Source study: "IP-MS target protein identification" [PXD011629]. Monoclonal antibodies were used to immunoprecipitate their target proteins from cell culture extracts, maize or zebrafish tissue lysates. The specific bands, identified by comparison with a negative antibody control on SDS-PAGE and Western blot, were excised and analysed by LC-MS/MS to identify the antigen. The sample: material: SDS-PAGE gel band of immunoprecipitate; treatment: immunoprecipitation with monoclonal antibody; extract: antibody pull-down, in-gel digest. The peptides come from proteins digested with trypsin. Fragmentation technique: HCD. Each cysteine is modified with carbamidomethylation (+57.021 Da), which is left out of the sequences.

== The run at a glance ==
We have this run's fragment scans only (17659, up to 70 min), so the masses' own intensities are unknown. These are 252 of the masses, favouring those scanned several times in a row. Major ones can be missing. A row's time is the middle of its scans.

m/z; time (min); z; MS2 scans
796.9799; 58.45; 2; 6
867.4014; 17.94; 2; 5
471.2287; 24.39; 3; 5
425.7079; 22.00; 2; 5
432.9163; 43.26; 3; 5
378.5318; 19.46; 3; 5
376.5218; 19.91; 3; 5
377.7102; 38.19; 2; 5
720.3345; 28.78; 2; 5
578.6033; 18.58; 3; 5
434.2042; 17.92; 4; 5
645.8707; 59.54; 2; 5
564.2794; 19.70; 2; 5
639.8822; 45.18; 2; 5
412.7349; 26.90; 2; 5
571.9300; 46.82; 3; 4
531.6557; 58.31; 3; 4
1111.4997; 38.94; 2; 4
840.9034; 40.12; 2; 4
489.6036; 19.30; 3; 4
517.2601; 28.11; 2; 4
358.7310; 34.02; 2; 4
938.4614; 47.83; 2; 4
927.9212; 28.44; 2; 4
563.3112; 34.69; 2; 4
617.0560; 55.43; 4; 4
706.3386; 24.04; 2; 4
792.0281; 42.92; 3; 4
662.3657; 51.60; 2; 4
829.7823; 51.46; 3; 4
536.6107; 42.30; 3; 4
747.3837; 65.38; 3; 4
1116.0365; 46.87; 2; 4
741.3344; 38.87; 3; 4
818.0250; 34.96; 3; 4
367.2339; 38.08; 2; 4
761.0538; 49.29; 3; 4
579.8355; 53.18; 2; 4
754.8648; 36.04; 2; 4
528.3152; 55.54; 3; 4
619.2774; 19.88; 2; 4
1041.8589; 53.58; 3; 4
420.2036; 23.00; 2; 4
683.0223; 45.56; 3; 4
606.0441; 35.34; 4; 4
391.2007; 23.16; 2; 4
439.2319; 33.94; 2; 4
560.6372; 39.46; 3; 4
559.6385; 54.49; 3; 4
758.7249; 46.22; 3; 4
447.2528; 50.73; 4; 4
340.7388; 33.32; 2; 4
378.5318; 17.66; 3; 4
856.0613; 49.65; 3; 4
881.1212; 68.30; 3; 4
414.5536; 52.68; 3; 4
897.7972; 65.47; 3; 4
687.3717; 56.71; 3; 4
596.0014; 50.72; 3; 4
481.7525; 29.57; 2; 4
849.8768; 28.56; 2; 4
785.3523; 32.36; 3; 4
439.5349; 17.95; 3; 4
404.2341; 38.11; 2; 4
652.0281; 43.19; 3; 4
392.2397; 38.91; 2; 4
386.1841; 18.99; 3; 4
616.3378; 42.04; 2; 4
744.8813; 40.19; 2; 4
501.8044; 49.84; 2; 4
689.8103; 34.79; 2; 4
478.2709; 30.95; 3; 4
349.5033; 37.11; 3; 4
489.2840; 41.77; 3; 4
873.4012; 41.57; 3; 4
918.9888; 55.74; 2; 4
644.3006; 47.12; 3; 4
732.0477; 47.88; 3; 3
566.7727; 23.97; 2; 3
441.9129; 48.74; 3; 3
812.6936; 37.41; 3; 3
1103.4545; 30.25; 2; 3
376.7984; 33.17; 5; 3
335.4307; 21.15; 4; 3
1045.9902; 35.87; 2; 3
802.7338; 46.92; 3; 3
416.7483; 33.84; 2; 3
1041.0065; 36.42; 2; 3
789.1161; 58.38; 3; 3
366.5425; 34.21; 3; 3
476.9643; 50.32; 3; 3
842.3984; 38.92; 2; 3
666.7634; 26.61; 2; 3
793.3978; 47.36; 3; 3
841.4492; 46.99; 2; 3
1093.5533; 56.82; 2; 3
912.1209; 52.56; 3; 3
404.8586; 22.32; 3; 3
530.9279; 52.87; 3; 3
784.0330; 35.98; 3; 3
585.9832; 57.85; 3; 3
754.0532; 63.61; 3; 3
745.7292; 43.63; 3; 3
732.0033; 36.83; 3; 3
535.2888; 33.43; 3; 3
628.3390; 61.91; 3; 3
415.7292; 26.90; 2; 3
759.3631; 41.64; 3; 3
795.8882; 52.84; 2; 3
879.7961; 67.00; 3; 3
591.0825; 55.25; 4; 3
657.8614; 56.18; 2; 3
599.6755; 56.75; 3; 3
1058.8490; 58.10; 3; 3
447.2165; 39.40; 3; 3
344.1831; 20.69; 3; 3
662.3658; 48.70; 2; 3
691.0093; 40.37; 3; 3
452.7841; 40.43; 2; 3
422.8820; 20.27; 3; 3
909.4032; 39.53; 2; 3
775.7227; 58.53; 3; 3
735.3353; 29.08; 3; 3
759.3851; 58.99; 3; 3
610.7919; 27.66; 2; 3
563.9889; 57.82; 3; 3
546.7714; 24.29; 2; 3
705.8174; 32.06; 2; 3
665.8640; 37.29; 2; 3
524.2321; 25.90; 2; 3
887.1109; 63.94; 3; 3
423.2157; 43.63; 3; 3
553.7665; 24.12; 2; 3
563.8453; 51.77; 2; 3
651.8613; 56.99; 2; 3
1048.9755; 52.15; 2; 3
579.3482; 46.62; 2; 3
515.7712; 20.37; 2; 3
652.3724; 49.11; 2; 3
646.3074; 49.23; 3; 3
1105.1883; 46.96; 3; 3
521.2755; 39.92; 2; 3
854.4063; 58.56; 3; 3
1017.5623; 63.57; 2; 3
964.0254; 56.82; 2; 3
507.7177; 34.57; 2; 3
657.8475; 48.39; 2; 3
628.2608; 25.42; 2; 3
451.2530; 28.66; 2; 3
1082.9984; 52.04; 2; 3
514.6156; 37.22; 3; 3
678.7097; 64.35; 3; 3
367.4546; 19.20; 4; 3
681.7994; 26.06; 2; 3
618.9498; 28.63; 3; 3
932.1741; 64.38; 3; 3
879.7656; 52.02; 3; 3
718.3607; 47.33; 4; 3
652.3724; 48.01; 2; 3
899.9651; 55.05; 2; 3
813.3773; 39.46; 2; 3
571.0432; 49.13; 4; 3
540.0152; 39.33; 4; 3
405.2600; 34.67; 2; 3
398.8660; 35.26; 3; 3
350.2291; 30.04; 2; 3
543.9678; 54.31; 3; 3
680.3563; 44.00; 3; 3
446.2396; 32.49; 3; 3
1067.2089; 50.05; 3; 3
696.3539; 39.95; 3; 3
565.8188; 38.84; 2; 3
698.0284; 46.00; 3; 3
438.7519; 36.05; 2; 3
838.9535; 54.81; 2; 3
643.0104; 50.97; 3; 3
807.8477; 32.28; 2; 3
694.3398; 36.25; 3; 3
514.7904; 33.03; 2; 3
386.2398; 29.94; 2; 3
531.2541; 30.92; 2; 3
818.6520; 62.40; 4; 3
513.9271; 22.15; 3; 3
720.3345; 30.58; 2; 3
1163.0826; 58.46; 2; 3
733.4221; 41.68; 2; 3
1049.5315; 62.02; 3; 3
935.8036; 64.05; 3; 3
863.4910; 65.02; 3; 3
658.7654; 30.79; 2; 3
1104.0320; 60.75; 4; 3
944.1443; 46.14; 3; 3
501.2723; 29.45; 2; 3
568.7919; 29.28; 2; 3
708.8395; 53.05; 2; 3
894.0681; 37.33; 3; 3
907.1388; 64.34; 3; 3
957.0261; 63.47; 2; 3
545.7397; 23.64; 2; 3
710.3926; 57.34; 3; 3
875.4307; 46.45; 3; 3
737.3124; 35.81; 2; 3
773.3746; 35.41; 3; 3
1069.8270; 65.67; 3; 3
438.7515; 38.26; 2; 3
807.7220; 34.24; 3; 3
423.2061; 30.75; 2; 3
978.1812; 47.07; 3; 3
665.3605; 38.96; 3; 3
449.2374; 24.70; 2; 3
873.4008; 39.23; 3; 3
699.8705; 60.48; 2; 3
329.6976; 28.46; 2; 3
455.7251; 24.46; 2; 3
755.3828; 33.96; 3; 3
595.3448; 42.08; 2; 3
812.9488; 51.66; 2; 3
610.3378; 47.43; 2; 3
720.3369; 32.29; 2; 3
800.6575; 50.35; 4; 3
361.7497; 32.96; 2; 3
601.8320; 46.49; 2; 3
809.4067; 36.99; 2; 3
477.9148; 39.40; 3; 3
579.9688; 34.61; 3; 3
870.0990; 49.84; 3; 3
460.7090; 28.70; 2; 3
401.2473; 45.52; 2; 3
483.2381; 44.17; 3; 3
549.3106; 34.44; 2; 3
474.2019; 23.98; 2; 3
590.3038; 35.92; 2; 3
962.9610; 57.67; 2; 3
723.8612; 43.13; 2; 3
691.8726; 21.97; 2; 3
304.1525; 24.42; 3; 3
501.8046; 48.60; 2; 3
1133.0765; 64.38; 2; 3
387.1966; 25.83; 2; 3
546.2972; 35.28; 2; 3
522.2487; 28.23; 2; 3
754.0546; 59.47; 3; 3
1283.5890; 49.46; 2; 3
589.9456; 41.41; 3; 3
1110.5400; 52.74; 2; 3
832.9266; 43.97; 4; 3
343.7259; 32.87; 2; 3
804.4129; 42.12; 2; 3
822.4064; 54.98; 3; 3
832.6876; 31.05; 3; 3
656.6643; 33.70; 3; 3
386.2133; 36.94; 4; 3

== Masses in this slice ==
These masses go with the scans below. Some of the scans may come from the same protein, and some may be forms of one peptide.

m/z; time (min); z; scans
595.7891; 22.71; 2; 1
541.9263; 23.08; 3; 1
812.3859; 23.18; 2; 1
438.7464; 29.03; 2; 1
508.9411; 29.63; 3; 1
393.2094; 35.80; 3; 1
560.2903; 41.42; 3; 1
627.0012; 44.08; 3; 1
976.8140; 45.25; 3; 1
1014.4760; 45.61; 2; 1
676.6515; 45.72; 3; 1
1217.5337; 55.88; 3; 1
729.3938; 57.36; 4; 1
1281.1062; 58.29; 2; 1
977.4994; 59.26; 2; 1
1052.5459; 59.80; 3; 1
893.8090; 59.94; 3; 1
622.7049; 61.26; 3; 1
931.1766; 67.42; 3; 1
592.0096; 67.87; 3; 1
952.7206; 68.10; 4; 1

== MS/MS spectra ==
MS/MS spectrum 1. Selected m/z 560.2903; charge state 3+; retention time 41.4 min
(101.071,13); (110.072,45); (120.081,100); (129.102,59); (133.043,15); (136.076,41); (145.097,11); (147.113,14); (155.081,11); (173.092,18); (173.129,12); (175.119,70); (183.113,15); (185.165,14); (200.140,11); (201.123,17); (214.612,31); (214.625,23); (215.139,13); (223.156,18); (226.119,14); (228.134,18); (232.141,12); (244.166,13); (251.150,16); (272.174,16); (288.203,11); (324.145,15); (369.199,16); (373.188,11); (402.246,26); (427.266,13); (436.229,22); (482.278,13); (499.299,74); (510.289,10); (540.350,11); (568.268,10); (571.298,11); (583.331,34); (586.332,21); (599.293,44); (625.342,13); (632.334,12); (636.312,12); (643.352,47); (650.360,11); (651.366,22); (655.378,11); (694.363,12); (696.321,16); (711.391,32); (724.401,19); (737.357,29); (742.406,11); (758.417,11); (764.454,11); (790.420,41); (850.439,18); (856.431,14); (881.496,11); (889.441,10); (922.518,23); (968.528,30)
Identified fragments: {"175.12": "y1 +R", "288.20": "y2 +L", "402.25": "y4 +GG", "499.30": "y5 +P", "586.33": "y6 +S", "643.35": "y7 +G", "790.42": "y8 +F", "200.14": "b2 +KA", "427.27": "b4 +NL", "540.35": "b5 +L", "655.38": "b6 +D", "742.41": "b7 +S", "889.44": "b8 +M[Oxidation]", "625.34": "y7-H2O", "183.11": "b2-NH3", "724.40": "b7-H2O", "228.13": "int GGL", "120.08": "imm F"}
Putative peptide: KANLLDSM[Oxidation]FGSPGGLR [99%]
Source protein: POZ-, AT hook-, and zinc finger-containing protein 1 (PATZ1, Q9HBE1, Homo sapiens)
Looks chimeric with: HIANYISGIQTIGHR, 3+, precursor 560.64. Ions: b2 251.15, y3 369.20, b4 436.23, y5 583.33, b5 599.29, y6 711.39, b8 856.43, y8 881.50, y9 968.53

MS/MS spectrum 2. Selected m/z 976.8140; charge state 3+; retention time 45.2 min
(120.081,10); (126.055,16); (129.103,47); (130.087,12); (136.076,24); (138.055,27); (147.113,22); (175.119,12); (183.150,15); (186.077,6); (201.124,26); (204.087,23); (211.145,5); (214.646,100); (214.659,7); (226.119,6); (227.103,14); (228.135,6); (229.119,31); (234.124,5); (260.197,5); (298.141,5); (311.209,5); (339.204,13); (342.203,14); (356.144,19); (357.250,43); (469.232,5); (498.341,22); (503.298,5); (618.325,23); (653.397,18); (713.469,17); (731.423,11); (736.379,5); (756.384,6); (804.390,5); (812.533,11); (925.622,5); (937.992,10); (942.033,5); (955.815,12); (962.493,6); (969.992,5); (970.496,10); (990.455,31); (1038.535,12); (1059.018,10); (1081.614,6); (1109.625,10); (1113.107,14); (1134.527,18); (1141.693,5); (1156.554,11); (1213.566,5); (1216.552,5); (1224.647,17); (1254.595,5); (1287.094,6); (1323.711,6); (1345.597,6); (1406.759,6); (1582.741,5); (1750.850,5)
Identified fragments: {"175.12": "y1 +R", "498.34": "y4 +PLL", "713.47": "y6 +SK", "812.53": "y7 +V", "925.62": "y8 +L", "1141.69": "y10 +SE", "1059.02": "y19^2+", "201.12": "b2 +LS", "1156.55": "b13"}
Putative peptide: LSGSGPAELSAGEDEEEESELVSKPLLR [90%]
Source protein: Rho GTPase-activating protein 9 (ARHGAP9, Q9BRR9, Homo sapiens)
Looks chimeric with: KLNFNGEGEPEELM[Oxidation]VDNWRPAQPLK, 3+, precursor 976.48. Ions: y1 147.11, y2 260.20, y3 357.25, b4 503.30, y6 653.40, y9 1109.63, y10 1224.65, y11 1323.71

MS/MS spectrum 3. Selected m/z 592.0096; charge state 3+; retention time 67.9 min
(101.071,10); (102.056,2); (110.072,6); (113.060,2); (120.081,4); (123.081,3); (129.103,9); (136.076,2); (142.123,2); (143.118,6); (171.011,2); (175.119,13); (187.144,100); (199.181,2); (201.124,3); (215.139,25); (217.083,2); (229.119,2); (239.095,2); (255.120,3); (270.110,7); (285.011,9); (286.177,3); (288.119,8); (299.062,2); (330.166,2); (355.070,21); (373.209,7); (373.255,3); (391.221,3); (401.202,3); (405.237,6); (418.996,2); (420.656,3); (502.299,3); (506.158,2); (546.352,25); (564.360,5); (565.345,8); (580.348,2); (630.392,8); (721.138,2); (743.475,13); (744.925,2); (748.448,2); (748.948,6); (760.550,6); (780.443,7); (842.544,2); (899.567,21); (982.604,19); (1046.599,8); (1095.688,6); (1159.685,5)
Identified fragments: {"175.12": "y1 +R", "373.26": "y3 +VV", "502.30": "y4 +E", "630.39": "y5 +K", "743.48": "y6 +L", "842.54": "y7 +V", "899.57": "y8 +G", "1046.60": "y9 +M[Oxidation]", "1159.69": "y10 +L", "580.35": "y10^2+", "744.93": "y13^2+ +TDI", "780.44": "y14^2+ +A", "215.14": "b2 +TL", "286.18": "b3 +A", "982.60": "y9-CH4SO", "1095.69": "y10-CH4SO", "748.45": "y14-CH4SO^2+", "187.14": "a2", "201.12": "int DI-CO", "217.08": "int TD", "229.12": "int DI", "270.11": "int ATD-H2O", "288.12": "int ATD", "330.17": "int TDI", "401.20": "int LATD", "102.06": "imm E"}
Putative peptide: TLATDILM[Oxidation]GVLKEVVR [99%]
Source protein: ATP-dependent RNA helicase DHX15 (DHX15, O43143, Homo sapiens)

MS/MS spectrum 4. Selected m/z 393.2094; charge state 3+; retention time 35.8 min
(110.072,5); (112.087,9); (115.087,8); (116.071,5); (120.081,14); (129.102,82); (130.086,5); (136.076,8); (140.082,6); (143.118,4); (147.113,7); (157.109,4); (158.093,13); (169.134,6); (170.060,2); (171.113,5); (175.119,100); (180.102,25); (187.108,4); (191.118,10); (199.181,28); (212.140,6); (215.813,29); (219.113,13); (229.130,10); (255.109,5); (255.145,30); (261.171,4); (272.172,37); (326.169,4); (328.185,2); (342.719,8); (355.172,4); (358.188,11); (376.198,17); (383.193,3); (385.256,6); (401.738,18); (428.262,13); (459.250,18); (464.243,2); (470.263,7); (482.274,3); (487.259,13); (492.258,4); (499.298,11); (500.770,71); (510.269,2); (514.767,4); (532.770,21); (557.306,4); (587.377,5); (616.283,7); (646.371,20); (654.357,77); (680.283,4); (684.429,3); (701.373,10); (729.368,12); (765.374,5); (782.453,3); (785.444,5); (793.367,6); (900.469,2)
Identified fragments: {"175.12": "y1 +R", "272.17": "y2 +P", "385.26": "y3 +L", "499.30": "y4 +N", "646.37": "y5 +F", "401.74": "y6^2+ +R", "459.25": "y7^2+ +D", "532.77": "y8^2+ +M[Oxidation]", "793.37": "b6", "157.11": "y1-H2O", "158.09": "y1-NH3", "255.15": "y2-NH3", "482.27": "y4-NH3", "785.44": "y6-NH3", "900.47": "y7-NH3", "500.77": "y8-CH4SO^2+", "729.37": "b6-CH4SO", "765.37": "a6", "112.09": "imm R-NH3", "120.08": "imm F"}
Putative peptide: IM[Oxidation]DRFNLPR [99%]
Source protein: ATP-dependent RNA helicase DHX15 (DHX15, O43143, Homo sapiens)

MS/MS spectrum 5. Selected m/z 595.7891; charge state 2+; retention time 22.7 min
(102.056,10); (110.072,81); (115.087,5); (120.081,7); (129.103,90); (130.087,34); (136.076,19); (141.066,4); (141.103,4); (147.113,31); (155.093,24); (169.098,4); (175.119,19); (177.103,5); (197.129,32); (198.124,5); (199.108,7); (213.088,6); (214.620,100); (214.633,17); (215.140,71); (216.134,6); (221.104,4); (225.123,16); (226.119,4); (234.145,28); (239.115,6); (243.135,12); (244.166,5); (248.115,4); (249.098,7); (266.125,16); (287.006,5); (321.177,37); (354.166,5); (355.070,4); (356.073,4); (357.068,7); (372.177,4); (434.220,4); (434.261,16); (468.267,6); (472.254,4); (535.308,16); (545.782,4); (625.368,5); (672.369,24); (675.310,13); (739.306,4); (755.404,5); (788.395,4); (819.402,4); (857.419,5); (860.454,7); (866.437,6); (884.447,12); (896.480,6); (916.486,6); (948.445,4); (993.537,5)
Identified fragments: {"147.11": "y1 +K", "234.15": "y2 +S", "321.18": "y3 +S", "434.26": "y4 +I", "535.31": "y5 +T", "672.37": "y6 +H", "819.40": "y7 +M[Oxidation]", "948.45": "y8 +E", "243.14": "b2 +EL", "372.18": "b3 +E", "129.10": "y1-H2O", "130.09": "y1-NH3", "216.13": "y2-H2O", "755.40": "y7-CH4SO", "884.45": "y8-CH4SO", "225.12": "b2-H2O", "354.17": "b3-H2O", "739.31": "b6-H2O", "102.06": "a1", "215.14": "a2", "221.10": "int HT-H2O", "239.12": "int HT", "110.07": "imm H"}
Putative peptide: ELEM[Oxidation]HTISSK [99%]
Source protein: POZ-, AT hook-, and zinc finger-containing protein 1 (PATZ1, Q9HBE1, Homo sapiens)

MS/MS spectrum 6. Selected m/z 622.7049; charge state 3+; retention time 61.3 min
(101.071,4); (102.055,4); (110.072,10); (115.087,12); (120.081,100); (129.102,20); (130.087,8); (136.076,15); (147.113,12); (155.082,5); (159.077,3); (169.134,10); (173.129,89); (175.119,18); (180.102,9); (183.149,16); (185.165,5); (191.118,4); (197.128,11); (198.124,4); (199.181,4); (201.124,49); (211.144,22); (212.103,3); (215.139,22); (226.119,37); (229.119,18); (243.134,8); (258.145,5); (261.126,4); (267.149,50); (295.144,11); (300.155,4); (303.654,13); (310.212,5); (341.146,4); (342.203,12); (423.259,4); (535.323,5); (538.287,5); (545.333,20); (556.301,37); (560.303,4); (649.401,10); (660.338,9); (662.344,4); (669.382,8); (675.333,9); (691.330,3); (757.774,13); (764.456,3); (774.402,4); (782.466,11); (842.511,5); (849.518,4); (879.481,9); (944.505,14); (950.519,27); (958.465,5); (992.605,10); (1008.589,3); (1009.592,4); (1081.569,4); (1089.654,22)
Identified fragments: {"175.12": "y1 +R", "556.30": "y4 +PHF", "669.38": "y5 +L", "782.47": "y6 +L", "992.61": "y8 +PL", "1089.65": "y9 +P", "545.33": "y9^2+", "243.13": "b2 +EL", "538.29": "y4-H2O", "764.46": "b14-NH3^2+", "102.06": "a1", "215.14": "a2", "310.21": "int PLV", "535.32": "int PQPLV", "101.07": "imm Q", "110.07": "imm H", "120.08": "imm F"}
Putative peptide: ELPQPLVPPLLLPHFR [90%]
Source protein: Rho GTPase-activating protein 9 (ARHGAP9, Q9BRR9, Homo sapiens)

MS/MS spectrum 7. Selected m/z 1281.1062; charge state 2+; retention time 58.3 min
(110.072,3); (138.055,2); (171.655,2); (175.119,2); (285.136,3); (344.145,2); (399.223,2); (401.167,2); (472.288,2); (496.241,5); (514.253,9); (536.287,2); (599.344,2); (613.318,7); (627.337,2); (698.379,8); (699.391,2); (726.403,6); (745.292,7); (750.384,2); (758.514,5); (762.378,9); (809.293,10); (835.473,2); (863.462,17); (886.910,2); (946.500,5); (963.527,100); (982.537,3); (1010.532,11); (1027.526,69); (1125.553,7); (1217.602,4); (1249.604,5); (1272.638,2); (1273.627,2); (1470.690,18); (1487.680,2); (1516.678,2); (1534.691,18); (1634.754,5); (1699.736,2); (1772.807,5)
Identified fragments: {"175.12": "y1 +R", "536.29": "y4 +TLM[Oxidation]", "762.38": "y6 +PE", "1027.53": "y9 +PPA", "399.22": "b4", "514.25": "b5 +D", "627.34": "b6 +L", "726.40": "b7 +V", "863.46": "b8 +H", "1010.53": "b9 +F", "1125.55": "b10 +D", "1272.64": "b11 +F", "1534.69": "b13 +M[Oxidation]D", "472.29": "y4-CH4SO", "963.53": "y9-CH4SO", "1487.68": "y13-CH4SO", "1634.75": "y14-CH4SO", "496.24": "b5-H2O", "1470.69": "b13-CH4SO", "1516.68": "b13-H2O", "599.34": "a6", "835.47": "a8", "982.54": "a9", "285.14": "int HF", "344.15": "int IDD", "401.17": "int GIDD", "110.07": "imm H"}
Putative peptide: LGIDDLVHFDFM[Oxidation]DPPAPETLM[Oxidation]R [99%]
Source protein: ATP-dependent RNA helicase DHX15 (DHX15, O43143, Homo sapiens)

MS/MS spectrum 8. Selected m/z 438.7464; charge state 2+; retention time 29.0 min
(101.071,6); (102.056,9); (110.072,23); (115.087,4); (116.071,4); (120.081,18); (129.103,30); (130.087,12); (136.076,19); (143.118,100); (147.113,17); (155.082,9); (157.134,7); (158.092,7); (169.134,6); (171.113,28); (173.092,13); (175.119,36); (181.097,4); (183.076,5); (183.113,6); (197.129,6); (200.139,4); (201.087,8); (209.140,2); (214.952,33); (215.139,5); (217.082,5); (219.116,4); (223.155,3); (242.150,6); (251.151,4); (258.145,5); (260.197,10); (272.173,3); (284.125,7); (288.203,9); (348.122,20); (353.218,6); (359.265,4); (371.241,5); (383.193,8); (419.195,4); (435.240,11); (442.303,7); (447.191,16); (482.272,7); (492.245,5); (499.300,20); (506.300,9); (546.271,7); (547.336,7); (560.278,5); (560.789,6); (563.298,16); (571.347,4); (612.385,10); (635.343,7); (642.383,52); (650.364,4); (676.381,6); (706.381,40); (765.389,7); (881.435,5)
Identified fragments: {"147.11": "y1 +K", "260.20": "y2 +L", "359.27": "y3 +V", "506.30": "y4 +M[Oxidation]", "635.34": "y5 +E", "706.38": "y6 +A", "171.11": "b2 +AV", "242.15": "b3 +A", "129.10": "y1-H2O", "130.09": "y1-NH3", "442.30": "y4-CH4SO", "571.35": "y5-CH4SO", "642.38": "y6-CH4SO", "143.12": "a2", "348.12": "int AEM[Oxidation]", "447.19": "int VAEM[Oxidation]", "102.06": "imm E"}
Putative peptide: AVAEM[Oxidation]VLK [99%]
Source protein: FAD-dependent oxidoreductase domain-containing protein 1 (FOXRED1, Q96CU9, Homo sapiens)

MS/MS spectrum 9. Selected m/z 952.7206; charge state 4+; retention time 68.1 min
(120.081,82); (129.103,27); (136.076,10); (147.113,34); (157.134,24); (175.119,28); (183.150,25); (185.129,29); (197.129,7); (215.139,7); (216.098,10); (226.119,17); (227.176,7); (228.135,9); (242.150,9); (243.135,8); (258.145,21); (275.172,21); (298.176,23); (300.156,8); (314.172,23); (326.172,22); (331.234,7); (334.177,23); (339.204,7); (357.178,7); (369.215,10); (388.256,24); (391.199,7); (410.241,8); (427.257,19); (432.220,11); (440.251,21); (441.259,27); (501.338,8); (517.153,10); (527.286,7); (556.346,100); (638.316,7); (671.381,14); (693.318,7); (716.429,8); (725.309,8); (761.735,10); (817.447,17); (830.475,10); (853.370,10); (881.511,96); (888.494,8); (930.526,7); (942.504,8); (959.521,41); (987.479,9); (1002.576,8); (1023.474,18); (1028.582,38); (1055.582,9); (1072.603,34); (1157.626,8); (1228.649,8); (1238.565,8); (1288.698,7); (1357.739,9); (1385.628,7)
Identified fragments: {"147.11": "y1 +K", "331.23": "y3 +LA", "556.35": "y5 +PQ", "671.38": "y6 +D", "881.51": "y8 +PL", "441.26": "y8^2+", "1028.58": "y9 +F", "1157.63": "y10 +E", "1228.65": "y11 +A", "185.13": "b2 +AL", "314.17": "b3 +E", "427.26": "b4 +L", "817.45": "b7 +LNY", "930.53": "b8 +L", "1072.60": "b10 +AA", "129.10": "y1-H2O", "1055.58": "b10-NH3", "157.13": "a2", "197.13": "int LT-H2O", "215.14": "int LT", "226.12": "int PQ", "227.18": "int LL", "228.14": "int LN", "242.15": "int QL", "243.14": "int LE", "258.15": "int LGS", "300.16": "int ELG", "326.17": "int PLD", "339.20": "int PQL", "391.20": "int LNY", "410.24": "int PQLA", "120.08": "imm F", "136.08": "imm Y"}
Putative peptide: ALELLNYLAALNDDGDLTELGSMM[Oxidation]AEFPLDPQLAK [55%]; ALELLNYLAALNDDGDLTELGSM[Oxidation]MAEFPLDPQLAK [35%]
The fragments leave the site open.
Source protein: ATP-dependent RNA helicase DHX15 (DHX15, O43143, Homo sapiens)

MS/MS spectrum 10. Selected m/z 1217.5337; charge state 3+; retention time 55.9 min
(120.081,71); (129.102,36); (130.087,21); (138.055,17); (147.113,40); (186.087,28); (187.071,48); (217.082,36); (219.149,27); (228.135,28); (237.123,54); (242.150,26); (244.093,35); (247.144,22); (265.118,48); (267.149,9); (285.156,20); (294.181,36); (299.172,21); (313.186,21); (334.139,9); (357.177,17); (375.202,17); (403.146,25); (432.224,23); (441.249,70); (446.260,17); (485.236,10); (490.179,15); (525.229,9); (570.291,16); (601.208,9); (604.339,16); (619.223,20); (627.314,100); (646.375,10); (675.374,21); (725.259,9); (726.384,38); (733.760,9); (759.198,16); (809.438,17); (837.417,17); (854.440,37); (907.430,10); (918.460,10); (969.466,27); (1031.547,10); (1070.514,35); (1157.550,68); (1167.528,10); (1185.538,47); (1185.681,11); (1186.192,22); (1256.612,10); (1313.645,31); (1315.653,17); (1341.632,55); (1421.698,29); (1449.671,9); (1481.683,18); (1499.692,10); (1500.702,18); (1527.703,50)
Identified fragments: {"147.11": "y1 +K", "294.18": "y2 +F", "441.25": "y3 +F", "570.29": "y4 +E", "627.31": "y5 +G", "726.38": "y6 +V", "854.44": "y7 +Q", "969.47": "y8 +D", "485.24": "y8^2+", "1070.51": "y9 +T", "1185.54": "y10 +S[Formyl]", "1341.63": "y12 +GV", "1527.70": "y14 +GE", "217.08": "b2 +TD", "403.15": "b4 +AD", "490.18": "b5 +S", "619.22": "b6 +E", "129.10": "y1-H2O", "130.09": "y1-NH3", "837.42": "y7-NH3", "1167.53": "y10-H2O", "601.21": "b6-H2O", "186.09": "int QG", "187.07": "int DA", "219.15": "int FV-CO", "228.14": "int VQ", "244.09": "int DQ", "247.14": "int FV", "285.16": "int VQG", "299.17": "int QGL", "334.14": "int GEF", "357.18": "int GLGE", "375.20": "int FVQ", "432.22": "int FVQG", "120.08": "imm F"}
Putative peptide: TDADSESDNSDNNTIFVQGLGEGVS[Formyl]TDQVGEFFK [35%]
Source protein: TATA-binding protein-associated factor 2N (TAF15, Q92804, Homo sapiens), if the peptide is right

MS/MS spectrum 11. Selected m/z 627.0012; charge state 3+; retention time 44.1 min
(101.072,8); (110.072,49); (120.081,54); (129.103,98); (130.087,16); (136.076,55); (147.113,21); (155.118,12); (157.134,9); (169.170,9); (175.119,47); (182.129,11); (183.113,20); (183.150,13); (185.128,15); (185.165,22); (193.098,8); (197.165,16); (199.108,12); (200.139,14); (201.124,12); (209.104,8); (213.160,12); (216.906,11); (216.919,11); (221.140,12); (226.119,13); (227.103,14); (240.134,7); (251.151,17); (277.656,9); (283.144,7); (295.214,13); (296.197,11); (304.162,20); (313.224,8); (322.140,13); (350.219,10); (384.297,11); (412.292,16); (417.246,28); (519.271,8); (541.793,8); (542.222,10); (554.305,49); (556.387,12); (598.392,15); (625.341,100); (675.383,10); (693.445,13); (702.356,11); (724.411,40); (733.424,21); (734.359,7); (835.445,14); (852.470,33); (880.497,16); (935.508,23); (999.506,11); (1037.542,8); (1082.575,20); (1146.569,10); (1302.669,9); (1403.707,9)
Identified fragments: {"175.12": "y1 +R", "304.16": "y2 +E", "417.25": "y3 +L", "554.31": "y4 +H", "277.66": "y4^2+", "625.34": "y5 +A", "724.41": "y6 +V", "852.47": "y7 +Q", "999.51": "y8 +M[Oxidation]", "1146.57": "y9 +F", "734.36": "y12^2+ +TGY", "200.14": "b2 +KA", "313.22": "b3 +L", "412.29": "b4 +V", "733.42": "b7 +TGY", "880.50": "b8 +F", "835.45": "y7-NH3", "935.51": "y8-CH4SO", "1082.58": "y9-CH4SO", "1403.71": "y12-CH4SO", "702.36": "y12-CH4SO^2+", "182.13": "b2-H2O", "183.11": "b2-NH3", "295.21": "b3-H2O", "296.20": "b3-NH3", "384.30": "a4", "157.13": "int AL-CO", "185.13": "int AL", "185.17": "int LV-CO", "201.12": "int VT", "209.10": "int AH", "213.16": "int LV", "251.15": "int HL", "322.14": "int TGY", "101.07": "imm Q", "110.07": "imm H", "120.08": "imm F", "136.08": "imm Y"}
Putative peptide: KALVTGYFM[Oxidation]QVAHLER [99%]
Source protein: ATP-dependent RNA helicase DHX15 (DHX15, O43143, Homo sapiens)

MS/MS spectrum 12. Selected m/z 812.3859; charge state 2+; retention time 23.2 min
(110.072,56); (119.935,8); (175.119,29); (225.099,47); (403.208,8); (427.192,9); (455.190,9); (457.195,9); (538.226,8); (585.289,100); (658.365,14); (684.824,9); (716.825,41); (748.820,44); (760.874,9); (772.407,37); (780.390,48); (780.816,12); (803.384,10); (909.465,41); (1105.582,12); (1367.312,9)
Identified fragments: {"175.12": "y1 +R", "658.37": "y5", "772.41": "y6 +N", "909.47": "y7 +H", "225.10": "b2 +HS", "455.19": "b4 +TE", "1105.58": "y9-CH4SO", "538.23": "b5-CH4SO", "716.83": "b12-NH3^2+", "427.19": "a4", "780.39": "precursor-CH4SO^2+", "803.38": "precursor-H2O^2+", "110.07": "imm H"}
Putative peptide: HSTEM[Oxidation]LHNLNQQR [99%]
Source protein: POZ-, AT hook-, and zinc finger-containing protein 1 (PATZ1, Q9HBE1, Homo sapiens)

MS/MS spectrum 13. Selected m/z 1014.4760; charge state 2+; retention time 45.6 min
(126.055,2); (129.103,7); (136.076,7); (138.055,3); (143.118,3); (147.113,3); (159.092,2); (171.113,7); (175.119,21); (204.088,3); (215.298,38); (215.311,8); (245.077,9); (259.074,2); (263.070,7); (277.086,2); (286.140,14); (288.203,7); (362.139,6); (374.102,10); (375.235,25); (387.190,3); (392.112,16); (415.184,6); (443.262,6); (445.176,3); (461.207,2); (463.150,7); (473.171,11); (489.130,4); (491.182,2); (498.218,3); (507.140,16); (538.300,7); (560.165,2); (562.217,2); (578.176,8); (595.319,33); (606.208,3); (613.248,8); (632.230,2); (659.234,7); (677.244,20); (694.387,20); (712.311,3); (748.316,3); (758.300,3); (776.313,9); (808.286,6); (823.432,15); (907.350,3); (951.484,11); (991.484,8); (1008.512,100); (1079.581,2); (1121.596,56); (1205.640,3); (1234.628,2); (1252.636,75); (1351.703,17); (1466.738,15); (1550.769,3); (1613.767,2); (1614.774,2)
Identified fragments: {"175.12": "y1 +R", "288.20": "y2 +I", "375.24": "y3 +S", "538.30": "y4 +Y", "595.32": "y5 +G", "694.39": "y6 +V", "823.43": "y7 +E", "951.48": "y8 +Q", "1008.51": "y9 +G", "1121.60": "y10 +L", "1252.64": "y11 +M", "1351.70": "y12 +V", "1466.74": "y13 +D", "1613.77": "y14 +M[Oxidation]", "171.11": "b2 +VA", "286.14": "b3 +D", "415.18": "b4 +E", "562.22": "b5 +M[Oxidation]", "677.24": "b6 +D", "776.31": "b7 +V", "907.35": "b8 +M", "991.48": "y9-NH3", "1234.63": "y11-H2O", "498.22": "b5-CH4SO", "613.25": "b6-CH4SO", "659.23": "b6-H2O", "712.31": "b7-CH4SO", "758.30": "b7-H2O", "143.12": "a2", "387.19": "a4", "748.32": "a7", "245.08": "int DE", "259.07": "int EM[Oxidation]-H2O", "263.07": "int M[Oxidation]D", "277.09": "int EM[Oxidation]", "362.14": "int M[Oxidation]DV", "374.10": "int DEM[Oxidation]-H2O", "392.11": "int DEM[Oxidation]", "463.15": "int ADEM[Oxidation]", "491.18": "int EM[Oxidation]DV", "507.14": "int DEM[Oxidation]D", "136.08": "imm Y", "1614.77": "y14 isotope"}
Putative peptide: VADEM[Oxidation]DVMLGQEVGYSIR [99%]
Source protein: ATP-dependent RNA helicase DHX15 (DHX15, O43143, Homo sapiens)

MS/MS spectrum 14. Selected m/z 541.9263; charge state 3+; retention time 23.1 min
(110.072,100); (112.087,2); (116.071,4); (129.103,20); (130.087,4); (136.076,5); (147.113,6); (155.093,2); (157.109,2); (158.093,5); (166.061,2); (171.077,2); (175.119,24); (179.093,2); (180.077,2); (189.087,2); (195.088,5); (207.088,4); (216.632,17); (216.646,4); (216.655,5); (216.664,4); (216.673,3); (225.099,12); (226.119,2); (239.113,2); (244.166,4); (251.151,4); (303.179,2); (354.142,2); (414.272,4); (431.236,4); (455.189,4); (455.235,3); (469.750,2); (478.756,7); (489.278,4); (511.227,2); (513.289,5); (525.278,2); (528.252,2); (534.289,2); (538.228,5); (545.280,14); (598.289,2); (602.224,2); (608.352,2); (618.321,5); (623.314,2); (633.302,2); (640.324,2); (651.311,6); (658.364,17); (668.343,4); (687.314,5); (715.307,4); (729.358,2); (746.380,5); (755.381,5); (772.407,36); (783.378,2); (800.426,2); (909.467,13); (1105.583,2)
Same neutral mass as scan 12, at another charge and at about the same time. Recurring here: scan 12's b2, b4, y1, y5, y6 and y7.
Identified fragments: {"175.12": "y1 +R", "303.18": "y2 +Q", "431.24": "y3 +Q", "545.28": "y4 +N", "658.36": "y5 +L", "772.41": "y6 +N", "909.47": "y7 +H", "455.24": "y7^2+", "225.10": "b2 +HS", "455.19": "b4 +TE", "602.22": "b5 +M[Oxidation]", "715.31": "b6 +L", "157.11": "y1-H2O", "158.09": "y1-NH3", "528.25": "y4-NH3", "755.38": "y6-NH3", "1105.58": "y9-CH4SO", "207.09": "b2-H2O", "538.23": "b5-CH4SO", "651.31": "b6-CH4SO", "687.31": "a6", "171.08": "int ST-H2O", "189.09": "int ST", "251.15": "int LH", "110.07": "imm H", "112.09": "imm R-NH3"}
Putative peptide: HSTEM[Oxidation]LHNLNQQR [99%]
Source protein: POZ-, AT hook-, and zinc finger-containing protein 1 (PATZ1, Q9HBE1, Homo sapiens)

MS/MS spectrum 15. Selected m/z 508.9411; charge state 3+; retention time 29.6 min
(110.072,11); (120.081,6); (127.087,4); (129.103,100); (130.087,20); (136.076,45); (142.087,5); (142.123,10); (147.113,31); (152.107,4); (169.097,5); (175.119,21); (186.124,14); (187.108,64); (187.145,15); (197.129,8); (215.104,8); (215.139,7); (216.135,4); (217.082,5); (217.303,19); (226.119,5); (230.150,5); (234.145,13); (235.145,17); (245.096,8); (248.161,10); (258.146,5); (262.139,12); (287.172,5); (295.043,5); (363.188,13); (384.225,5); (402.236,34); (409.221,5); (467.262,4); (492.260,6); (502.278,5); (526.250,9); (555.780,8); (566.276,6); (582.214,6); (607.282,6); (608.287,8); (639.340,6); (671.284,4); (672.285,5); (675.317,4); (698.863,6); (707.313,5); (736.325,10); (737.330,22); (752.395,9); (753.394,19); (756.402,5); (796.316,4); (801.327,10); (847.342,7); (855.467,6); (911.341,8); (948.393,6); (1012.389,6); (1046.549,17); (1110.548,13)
Identified fragments: {"147.11": "y1 +K", "262.14": "y2 +D", "363.19": "y3 +T", "526.25": "y4 +Y", "639.34": "y5 +L", "1110.55": "y9", "555.78": "y9^2+", "698.86": "y12^2+ +TGK", "230.15": "b2 +KT", "287.17": "b3 +G", "129.10": "y1-H2O", "130.09": "y1-NH3", "1046.55": "y9-CH4SO", "384.23": "int TGKP", "136.08": "imm Y"}
Putative peptide: KTGKPM[Oxidation]INLYTDK [99%]
Source protein: TATA-binding protein-associated factor 2N (TAF15, Q92804, Homo sapiens)

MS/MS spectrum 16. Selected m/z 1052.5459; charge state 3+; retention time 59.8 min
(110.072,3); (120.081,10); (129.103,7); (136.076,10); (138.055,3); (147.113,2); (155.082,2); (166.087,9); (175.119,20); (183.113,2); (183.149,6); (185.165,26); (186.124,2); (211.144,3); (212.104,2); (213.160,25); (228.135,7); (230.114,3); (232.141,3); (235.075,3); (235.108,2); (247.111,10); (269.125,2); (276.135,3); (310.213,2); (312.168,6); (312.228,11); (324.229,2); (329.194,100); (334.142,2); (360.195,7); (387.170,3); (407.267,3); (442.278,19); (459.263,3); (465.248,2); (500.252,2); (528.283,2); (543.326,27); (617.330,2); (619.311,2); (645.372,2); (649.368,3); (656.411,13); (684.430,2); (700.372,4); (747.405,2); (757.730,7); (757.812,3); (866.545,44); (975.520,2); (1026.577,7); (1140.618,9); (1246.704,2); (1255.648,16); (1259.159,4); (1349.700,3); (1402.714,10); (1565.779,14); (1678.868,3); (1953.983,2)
Identified fragments: {"175.12": "y1 +R", "232.14": "y2 +G", "329.19": "y3 +P", "442.28": "y4 +I", "543.33": "y5 +T", "656.41": "y6 +L", "866.55": "y8 +PL", "1026.58": "y9 +C", "1140.62": "y10 +N", "1255.65": "y11 +D", "1402.71": "y12 +F", "1565.78": "y13 +Y", "1678.87": "y14 +I", "1953.98": "y16 +FQ", "213.16": "b2 +VI", "312.23": "b3 +V", "459.26": "b4 +M[Oxidation]", "617.33": "b6 +SA", "312.17": "y3-NH3", "528.28": "b5-H2O", "700.37": "b7-H2O", "185.17": "a2", "155.08": "int PG", "183.15": "int PL-CO", "186.12": "int GK", "211.14": "int PL", "235.08": "int M[Oxidation]S", "247.11": "int VM[Oxidation]", "276.14": "int FQ", "324.23": "int PLL", "334.14": "int VM[Oxidation]S", "360.20": "int IVM[Oxidation]", "120.08": "imm F", "136.08": "imm Y"}
Putative peptide: VIVM[Oxidation]SATLDAGKFQIYFDNCPLLTIPGR [99%]
Source protein: ATP-dependent RNA helicase DHX15 (DHX15, O43143, Homo sapiens)

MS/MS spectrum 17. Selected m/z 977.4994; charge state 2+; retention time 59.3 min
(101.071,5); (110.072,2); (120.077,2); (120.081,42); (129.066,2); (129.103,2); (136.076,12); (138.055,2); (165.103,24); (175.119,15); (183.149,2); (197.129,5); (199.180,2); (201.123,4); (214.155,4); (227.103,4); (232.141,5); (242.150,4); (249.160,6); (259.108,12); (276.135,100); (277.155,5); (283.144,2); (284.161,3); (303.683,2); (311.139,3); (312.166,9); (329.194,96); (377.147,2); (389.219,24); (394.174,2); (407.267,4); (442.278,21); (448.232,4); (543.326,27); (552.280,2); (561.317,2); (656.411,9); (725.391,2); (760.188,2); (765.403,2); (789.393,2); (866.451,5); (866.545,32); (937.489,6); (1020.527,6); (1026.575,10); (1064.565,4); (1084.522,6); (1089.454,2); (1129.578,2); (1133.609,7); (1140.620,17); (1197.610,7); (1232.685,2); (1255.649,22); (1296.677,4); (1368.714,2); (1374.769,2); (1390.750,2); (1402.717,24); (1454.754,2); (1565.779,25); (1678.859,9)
Compared with scan 16, this peptide measures about 1201.63 Da lighter. Recurring here: scan 16's y6, y8, y9, y10, y11, y12, y13 and y14.
Identified fragments: {"175.12": "y1 +R", "232.14": "y2 +G", "329.19": "y3 +P", "442.28": "y4 +I", "543.33": "y5 +T", "656.41": "y6 +L", "866.55": "y8 +PL", "1026.58": "y9 +C", "1140.62": "y10 +N", "1255.65": "y11 +D", "1402.72": "y12 +F", "1565.78": "y13 +Y", "1678.86": "y14 +I", "276.14": "b2 +FQ", "389.22": "b3 +I", "552.28": "b4 +Y", "312.17": "y3-NH3", "259.11": "b2-NH3", "214.16": "int QI-CO", "242.15": "int QI", "249.16": "int IY-CO", "277.16": "int IY", "283.14": "int YF-CO", "311.14": "int YF", "377.15": "int FDN", "101.07": "imm Q", "120.08": "imm F", "136.08": "imm Y"}
Putative peptide: FQIYFDNCPLLTIPGR [99%]
Source protein: ATP-dependent RNA helicase DHX15 (DHX15, O43143, Homo sapiens)

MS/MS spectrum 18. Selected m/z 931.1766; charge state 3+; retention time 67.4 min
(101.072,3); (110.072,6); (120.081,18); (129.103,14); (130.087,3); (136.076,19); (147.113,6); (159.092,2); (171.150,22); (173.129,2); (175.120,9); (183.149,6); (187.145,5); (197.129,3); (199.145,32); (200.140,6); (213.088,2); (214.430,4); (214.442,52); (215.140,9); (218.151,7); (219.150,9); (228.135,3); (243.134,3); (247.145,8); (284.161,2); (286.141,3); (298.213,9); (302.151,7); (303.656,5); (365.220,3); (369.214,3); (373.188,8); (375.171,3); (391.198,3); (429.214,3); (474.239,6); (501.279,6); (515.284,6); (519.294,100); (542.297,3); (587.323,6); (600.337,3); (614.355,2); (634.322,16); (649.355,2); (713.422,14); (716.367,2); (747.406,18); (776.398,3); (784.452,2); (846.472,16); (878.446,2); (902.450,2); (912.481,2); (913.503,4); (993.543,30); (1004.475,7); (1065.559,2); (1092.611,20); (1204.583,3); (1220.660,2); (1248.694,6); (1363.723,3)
Identified fragments: {"147.11": "y1 +K", "218.15": "y2 +A", "365.22": "y3 +F", "519.29": "y5 +PG", "634.32": "y6 +D", "747.41": "y7 +I", "846.47": "y8 +V", "993.54": "y9 +F", "1092.61": "y10 +V", "1248.69": "y12 +GV", "1363.72": "y13 +D", "199.15": "b2 +VV", "298.21": "b3 +V", "600.34": "b6 +STN", "713.42": "b7 +I", "784.45": "b8 +A", "913.50": "b9 +E", "129.10": "y1-H2O", "130.09": "y1-NH3", "200.14": "y2-H2O", "171.15": "a2", "187.15": "int LT-CO", "197.13": "int LT-H2O", "213.09": "int DP", "215.14": "int LT", "219.15": "int VF-CO", "228.14": "int NI", "247.15": "int VF", "286.14": "int IDG", "302.15": "int PGF", "373.19": "int PGFA", "120.08": "imm F"}
Putative peptide: VVVSTNIAETSLTIDGVVFVIDPGFAK [99%]
Source protein: ATP-dependent RNA helicase DHX15 (DHX15, O43143, Homo sapiens)

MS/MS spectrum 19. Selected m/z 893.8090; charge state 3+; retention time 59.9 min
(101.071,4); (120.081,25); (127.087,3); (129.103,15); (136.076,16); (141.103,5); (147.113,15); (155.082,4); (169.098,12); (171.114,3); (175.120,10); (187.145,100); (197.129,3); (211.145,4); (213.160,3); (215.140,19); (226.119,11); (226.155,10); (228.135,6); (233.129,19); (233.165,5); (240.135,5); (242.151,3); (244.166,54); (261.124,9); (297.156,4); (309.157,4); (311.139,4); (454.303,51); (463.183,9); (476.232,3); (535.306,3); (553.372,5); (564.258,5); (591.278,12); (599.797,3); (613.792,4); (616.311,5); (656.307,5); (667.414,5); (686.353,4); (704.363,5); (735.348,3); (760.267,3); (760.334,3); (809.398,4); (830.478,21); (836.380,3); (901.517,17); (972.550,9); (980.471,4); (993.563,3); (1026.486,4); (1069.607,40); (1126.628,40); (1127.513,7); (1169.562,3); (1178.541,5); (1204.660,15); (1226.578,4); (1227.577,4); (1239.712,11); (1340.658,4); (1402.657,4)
Identified fragments: {"147.11": "y1 +K", "244.17": "y2 +P", "454.30": "y4 +PL", "553.37": "y5 +V", "667.41": "y6 +N", "830.48": "y7 +Y", "901.52": "y8 +A", "972.55": "y9 +A", "1069.61": "y10 +P", "535.31": "y10^2+", "1126.63": "y11 +G", "1239.71": "y12 +L", "215.14": "b2 +TI", "129.10": "y1-H2O", "226.16": "y2-H2O", "197.13": "b2-H2O", "187.15": "a2", "127.09": "int GP-CO", "141.10": "int PA-CO", "155.08": "int GP", "169.10": "int PA", "171.11": "int LG", "211.15": "int IP", "213.16": "int VL", "226.12": "int GPA", "233.13": "int PY-CO", "240.14": "int PAA", "261.12": "int PY", "297.16": "int GPAA", "463.18": "int PYSD", "591.28": "int PYSDK", "616.31": "int PAAYNV", "704.36": "int PYSDKL", "120.08": "imm F", "136.08": "imm Y"}
Putative peptide: TIPYSDKLFEM[Oxidation]VLGPAAYNVPLPK [99%]
Source protein: MICOS complex subunit MIC60 (IMMT, Q16891, Homo sapiens)

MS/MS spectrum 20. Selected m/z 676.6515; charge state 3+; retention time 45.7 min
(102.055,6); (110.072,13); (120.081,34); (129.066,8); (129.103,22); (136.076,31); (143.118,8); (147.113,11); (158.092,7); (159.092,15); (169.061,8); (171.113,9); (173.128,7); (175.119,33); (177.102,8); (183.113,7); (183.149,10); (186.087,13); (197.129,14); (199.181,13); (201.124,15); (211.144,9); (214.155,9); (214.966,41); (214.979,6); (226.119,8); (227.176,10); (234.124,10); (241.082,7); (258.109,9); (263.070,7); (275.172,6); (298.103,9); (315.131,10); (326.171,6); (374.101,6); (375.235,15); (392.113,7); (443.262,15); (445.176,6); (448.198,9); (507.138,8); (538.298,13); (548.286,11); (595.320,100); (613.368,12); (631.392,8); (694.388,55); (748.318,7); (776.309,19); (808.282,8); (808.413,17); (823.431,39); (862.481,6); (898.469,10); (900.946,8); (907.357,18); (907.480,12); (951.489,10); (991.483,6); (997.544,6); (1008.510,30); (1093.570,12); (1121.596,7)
The same neutral mass as scan 13, in a different charge state and at about the same time. Recurring here: that scan's y3, y4, y5, y6, y7, y8, y9 and y10.
Identified fragments: {"175.12": "y1 +R", "375.24": "y3 +SI", "538.30": "y4 +Y", "595.32": "y5 +G", "694.39": "y6 +V", "823.43": "y7 +E", "951.49": "y8 +Q", "1008.51": "y9 +G", "1121.60": "y10 +L", "171.11": "b2 +VA", "776.31": "b7", "907.36": "b8 +M", "158.09": "y1-NH3", "991.48": "y9-NH3", "143.12": "a2", "748.32": "a7", "173.13": "int SI-CO", "183.11": "int SI-H2O", "186.09": "int GQ", "201.12": "int SI", "258.11": "int QE", "263.07": "int M[Oxidation]D", "315.13": "int GQE", "374.10": "int DEM[Oxidation]-H2O", "392.11": "int DEM[Oxidation]", "507.14": "int DEM[Oxidation]D", "102.06": "imm E", "136.08": "imm Y"}
Putative peptide: VADEM[Oxidation]DVMLGQEVGYSIR [90%]; VADEMDVM[Oxidation]LGQEVGYSIR [5%]
The fragments leave the site open.
Source protein: ATP-dependent RNA helicase DHX15 (DHX15, O43143, Homo sapiens)

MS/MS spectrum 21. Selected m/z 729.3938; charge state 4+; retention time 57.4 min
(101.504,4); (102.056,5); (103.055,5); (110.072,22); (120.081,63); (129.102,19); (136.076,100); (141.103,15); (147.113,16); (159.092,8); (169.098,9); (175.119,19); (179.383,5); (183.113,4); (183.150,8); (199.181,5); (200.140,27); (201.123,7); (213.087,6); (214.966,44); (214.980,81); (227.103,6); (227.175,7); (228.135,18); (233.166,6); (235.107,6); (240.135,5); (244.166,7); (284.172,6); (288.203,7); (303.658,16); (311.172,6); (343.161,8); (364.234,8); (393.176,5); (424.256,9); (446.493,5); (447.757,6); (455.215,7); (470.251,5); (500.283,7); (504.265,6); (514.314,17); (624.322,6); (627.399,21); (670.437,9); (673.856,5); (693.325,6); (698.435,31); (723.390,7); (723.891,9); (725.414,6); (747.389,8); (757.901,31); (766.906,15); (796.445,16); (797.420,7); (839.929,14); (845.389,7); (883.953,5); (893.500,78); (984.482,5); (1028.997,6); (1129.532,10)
Identified fragments: {"147.11": "y1 +K", "284.17": "y2 +H", "470.25": "y3 +W", "725.41": "y6 +AAL", "796.45": "y7 +A", "893.50": "y8 +P", "227.18": "b2 +LL", "364.23": "b3 +H", "624.32": "b11^2+", "673.86": "b12^2+ +V", "723.39": "b13^2+ +V", "766.91": "b14^2+ +S", "883.95": "b16^2+ +YA", "129.10": "y1-H2O", "757.90": "b14-H2O^2+", "199.18": "a2", "141.10": "int PA-CO", "169.10": "int PA", "235.11": "int YA", "240.14": "int PAA", "311.17": "int PAAA", "393.18": "int SYAA", "424.26": "int PAAAL", "110.07": "imm H", "120.08": "imm F", "136.08": "imm Y", "159.09": "imm W", "723.89": "b13^2+ isotope"}
Putative peptide: LLHWGSHPTAFVVSYAAALPAAALWHK [99%]
Source protein: Antigen peptide transporter 1 (TAP1, Q03518, Homo sapiens)
Looks chimeric with: NLDVGANIFIGNLDPEIDEK, 3+, precursor 729.37. Ions: b2 228.14, b3 343.16, y4 504.27, b8 797.42, y7 845.39, y10 1129.53

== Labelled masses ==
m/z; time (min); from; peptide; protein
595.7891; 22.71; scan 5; ELEM[Oxidation]HTISSK; PATZ1
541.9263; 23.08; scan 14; HSTEM[Oxidation]LHNLNQQR; PATZ1
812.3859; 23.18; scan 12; HSTEM[Oxidation]LHNLNQQR; PATZ1
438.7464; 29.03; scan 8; AVAEM[Oxidation]VLK; FOXRED1
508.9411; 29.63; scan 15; KTGKPM[Oxidation]INLYTDK; TAF15
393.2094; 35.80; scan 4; IM[Oxidation]DRFNLPR; DHX15
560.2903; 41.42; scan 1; KANLLDSM[Oxidation]FGSPGGLR; PATZ1
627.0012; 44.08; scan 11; KALVTGYFM[Oxidation]QVAHLER; DHX15
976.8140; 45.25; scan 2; LSGSGPAELSAGEDEEEESELVSKPLLR; ARHGAP9
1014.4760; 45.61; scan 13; VADEM[Oxidation]DVMLGQEVGYSIR; DHX15
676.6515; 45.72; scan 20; VADEM[Oxidation]DVMLGQEVGYSIR (site uncertain); DHX15
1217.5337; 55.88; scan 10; TDADSESDNSDNNTIFVQGLGEGVS[Formyl]TDQVGEFFK (only a guess); TAF15, if the peptide is right
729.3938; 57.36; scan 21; LLHWGSHPTAFVVSYAAALPAAALWHK; TAP1
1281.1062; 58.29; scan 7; LGIDDLVHFDFM[Oxidation]DPPAPETLM[Oxidation]R; DHX15
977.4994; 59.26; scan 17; FQIYFDNCPLLTIPGR; DHX15
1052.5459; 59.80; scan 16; VIVM[Oxidation]SATLDAGKFQIYFDNCPLLTIPGR; DHX15
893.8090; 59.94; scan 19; TIPYSDKLFEM[Oxidation]VLGPAAYNVPLPK; IMMT
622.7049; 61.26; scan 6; ELPQPLVPPLLLPHFR; ARHGAP9
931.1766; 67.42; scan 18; VVVSTNIAETSLTIDGVVFVIDPGFAK; DHX15
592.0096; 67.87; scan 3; TLATDILM[Oxidation]GVLKEVVR; DHX15
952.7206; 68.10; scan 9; ALELLNYLAALNDDGDLTELGSMM[Oxidation]AEFPLDPQLAK (site uncertain); DHX15

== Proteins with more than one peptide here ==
- Scans 1, 5, 12 and 14: 3 peptides of POZ-, AT hook-, and zinc finger-containing protein 1 (PATZ1, Q9HBE1, Homo sapiens). These scans cover residues 22-34, 103-112 and 272-287 of its 687 residues.
- Scans 2 and 6: 2 peptides of Rho GTPase-activating protein 9 (ARHGAP9, Q9BRR9, Homo sapiens). These scans cover residues 466-493 and 640-655 of its 750 residues.
- Scans 3, 4, 7, 9, 11, 13, 16, 17, 18 and 20: 9 peptides of ATP-dependent RNA helicase DHX15 (DHX15, O43143, Homo sapiens). These scans cover residues 205-222, 266-281, 288-315, 417-443, 517-573, 667-675 and 691-706 of its 795 residues.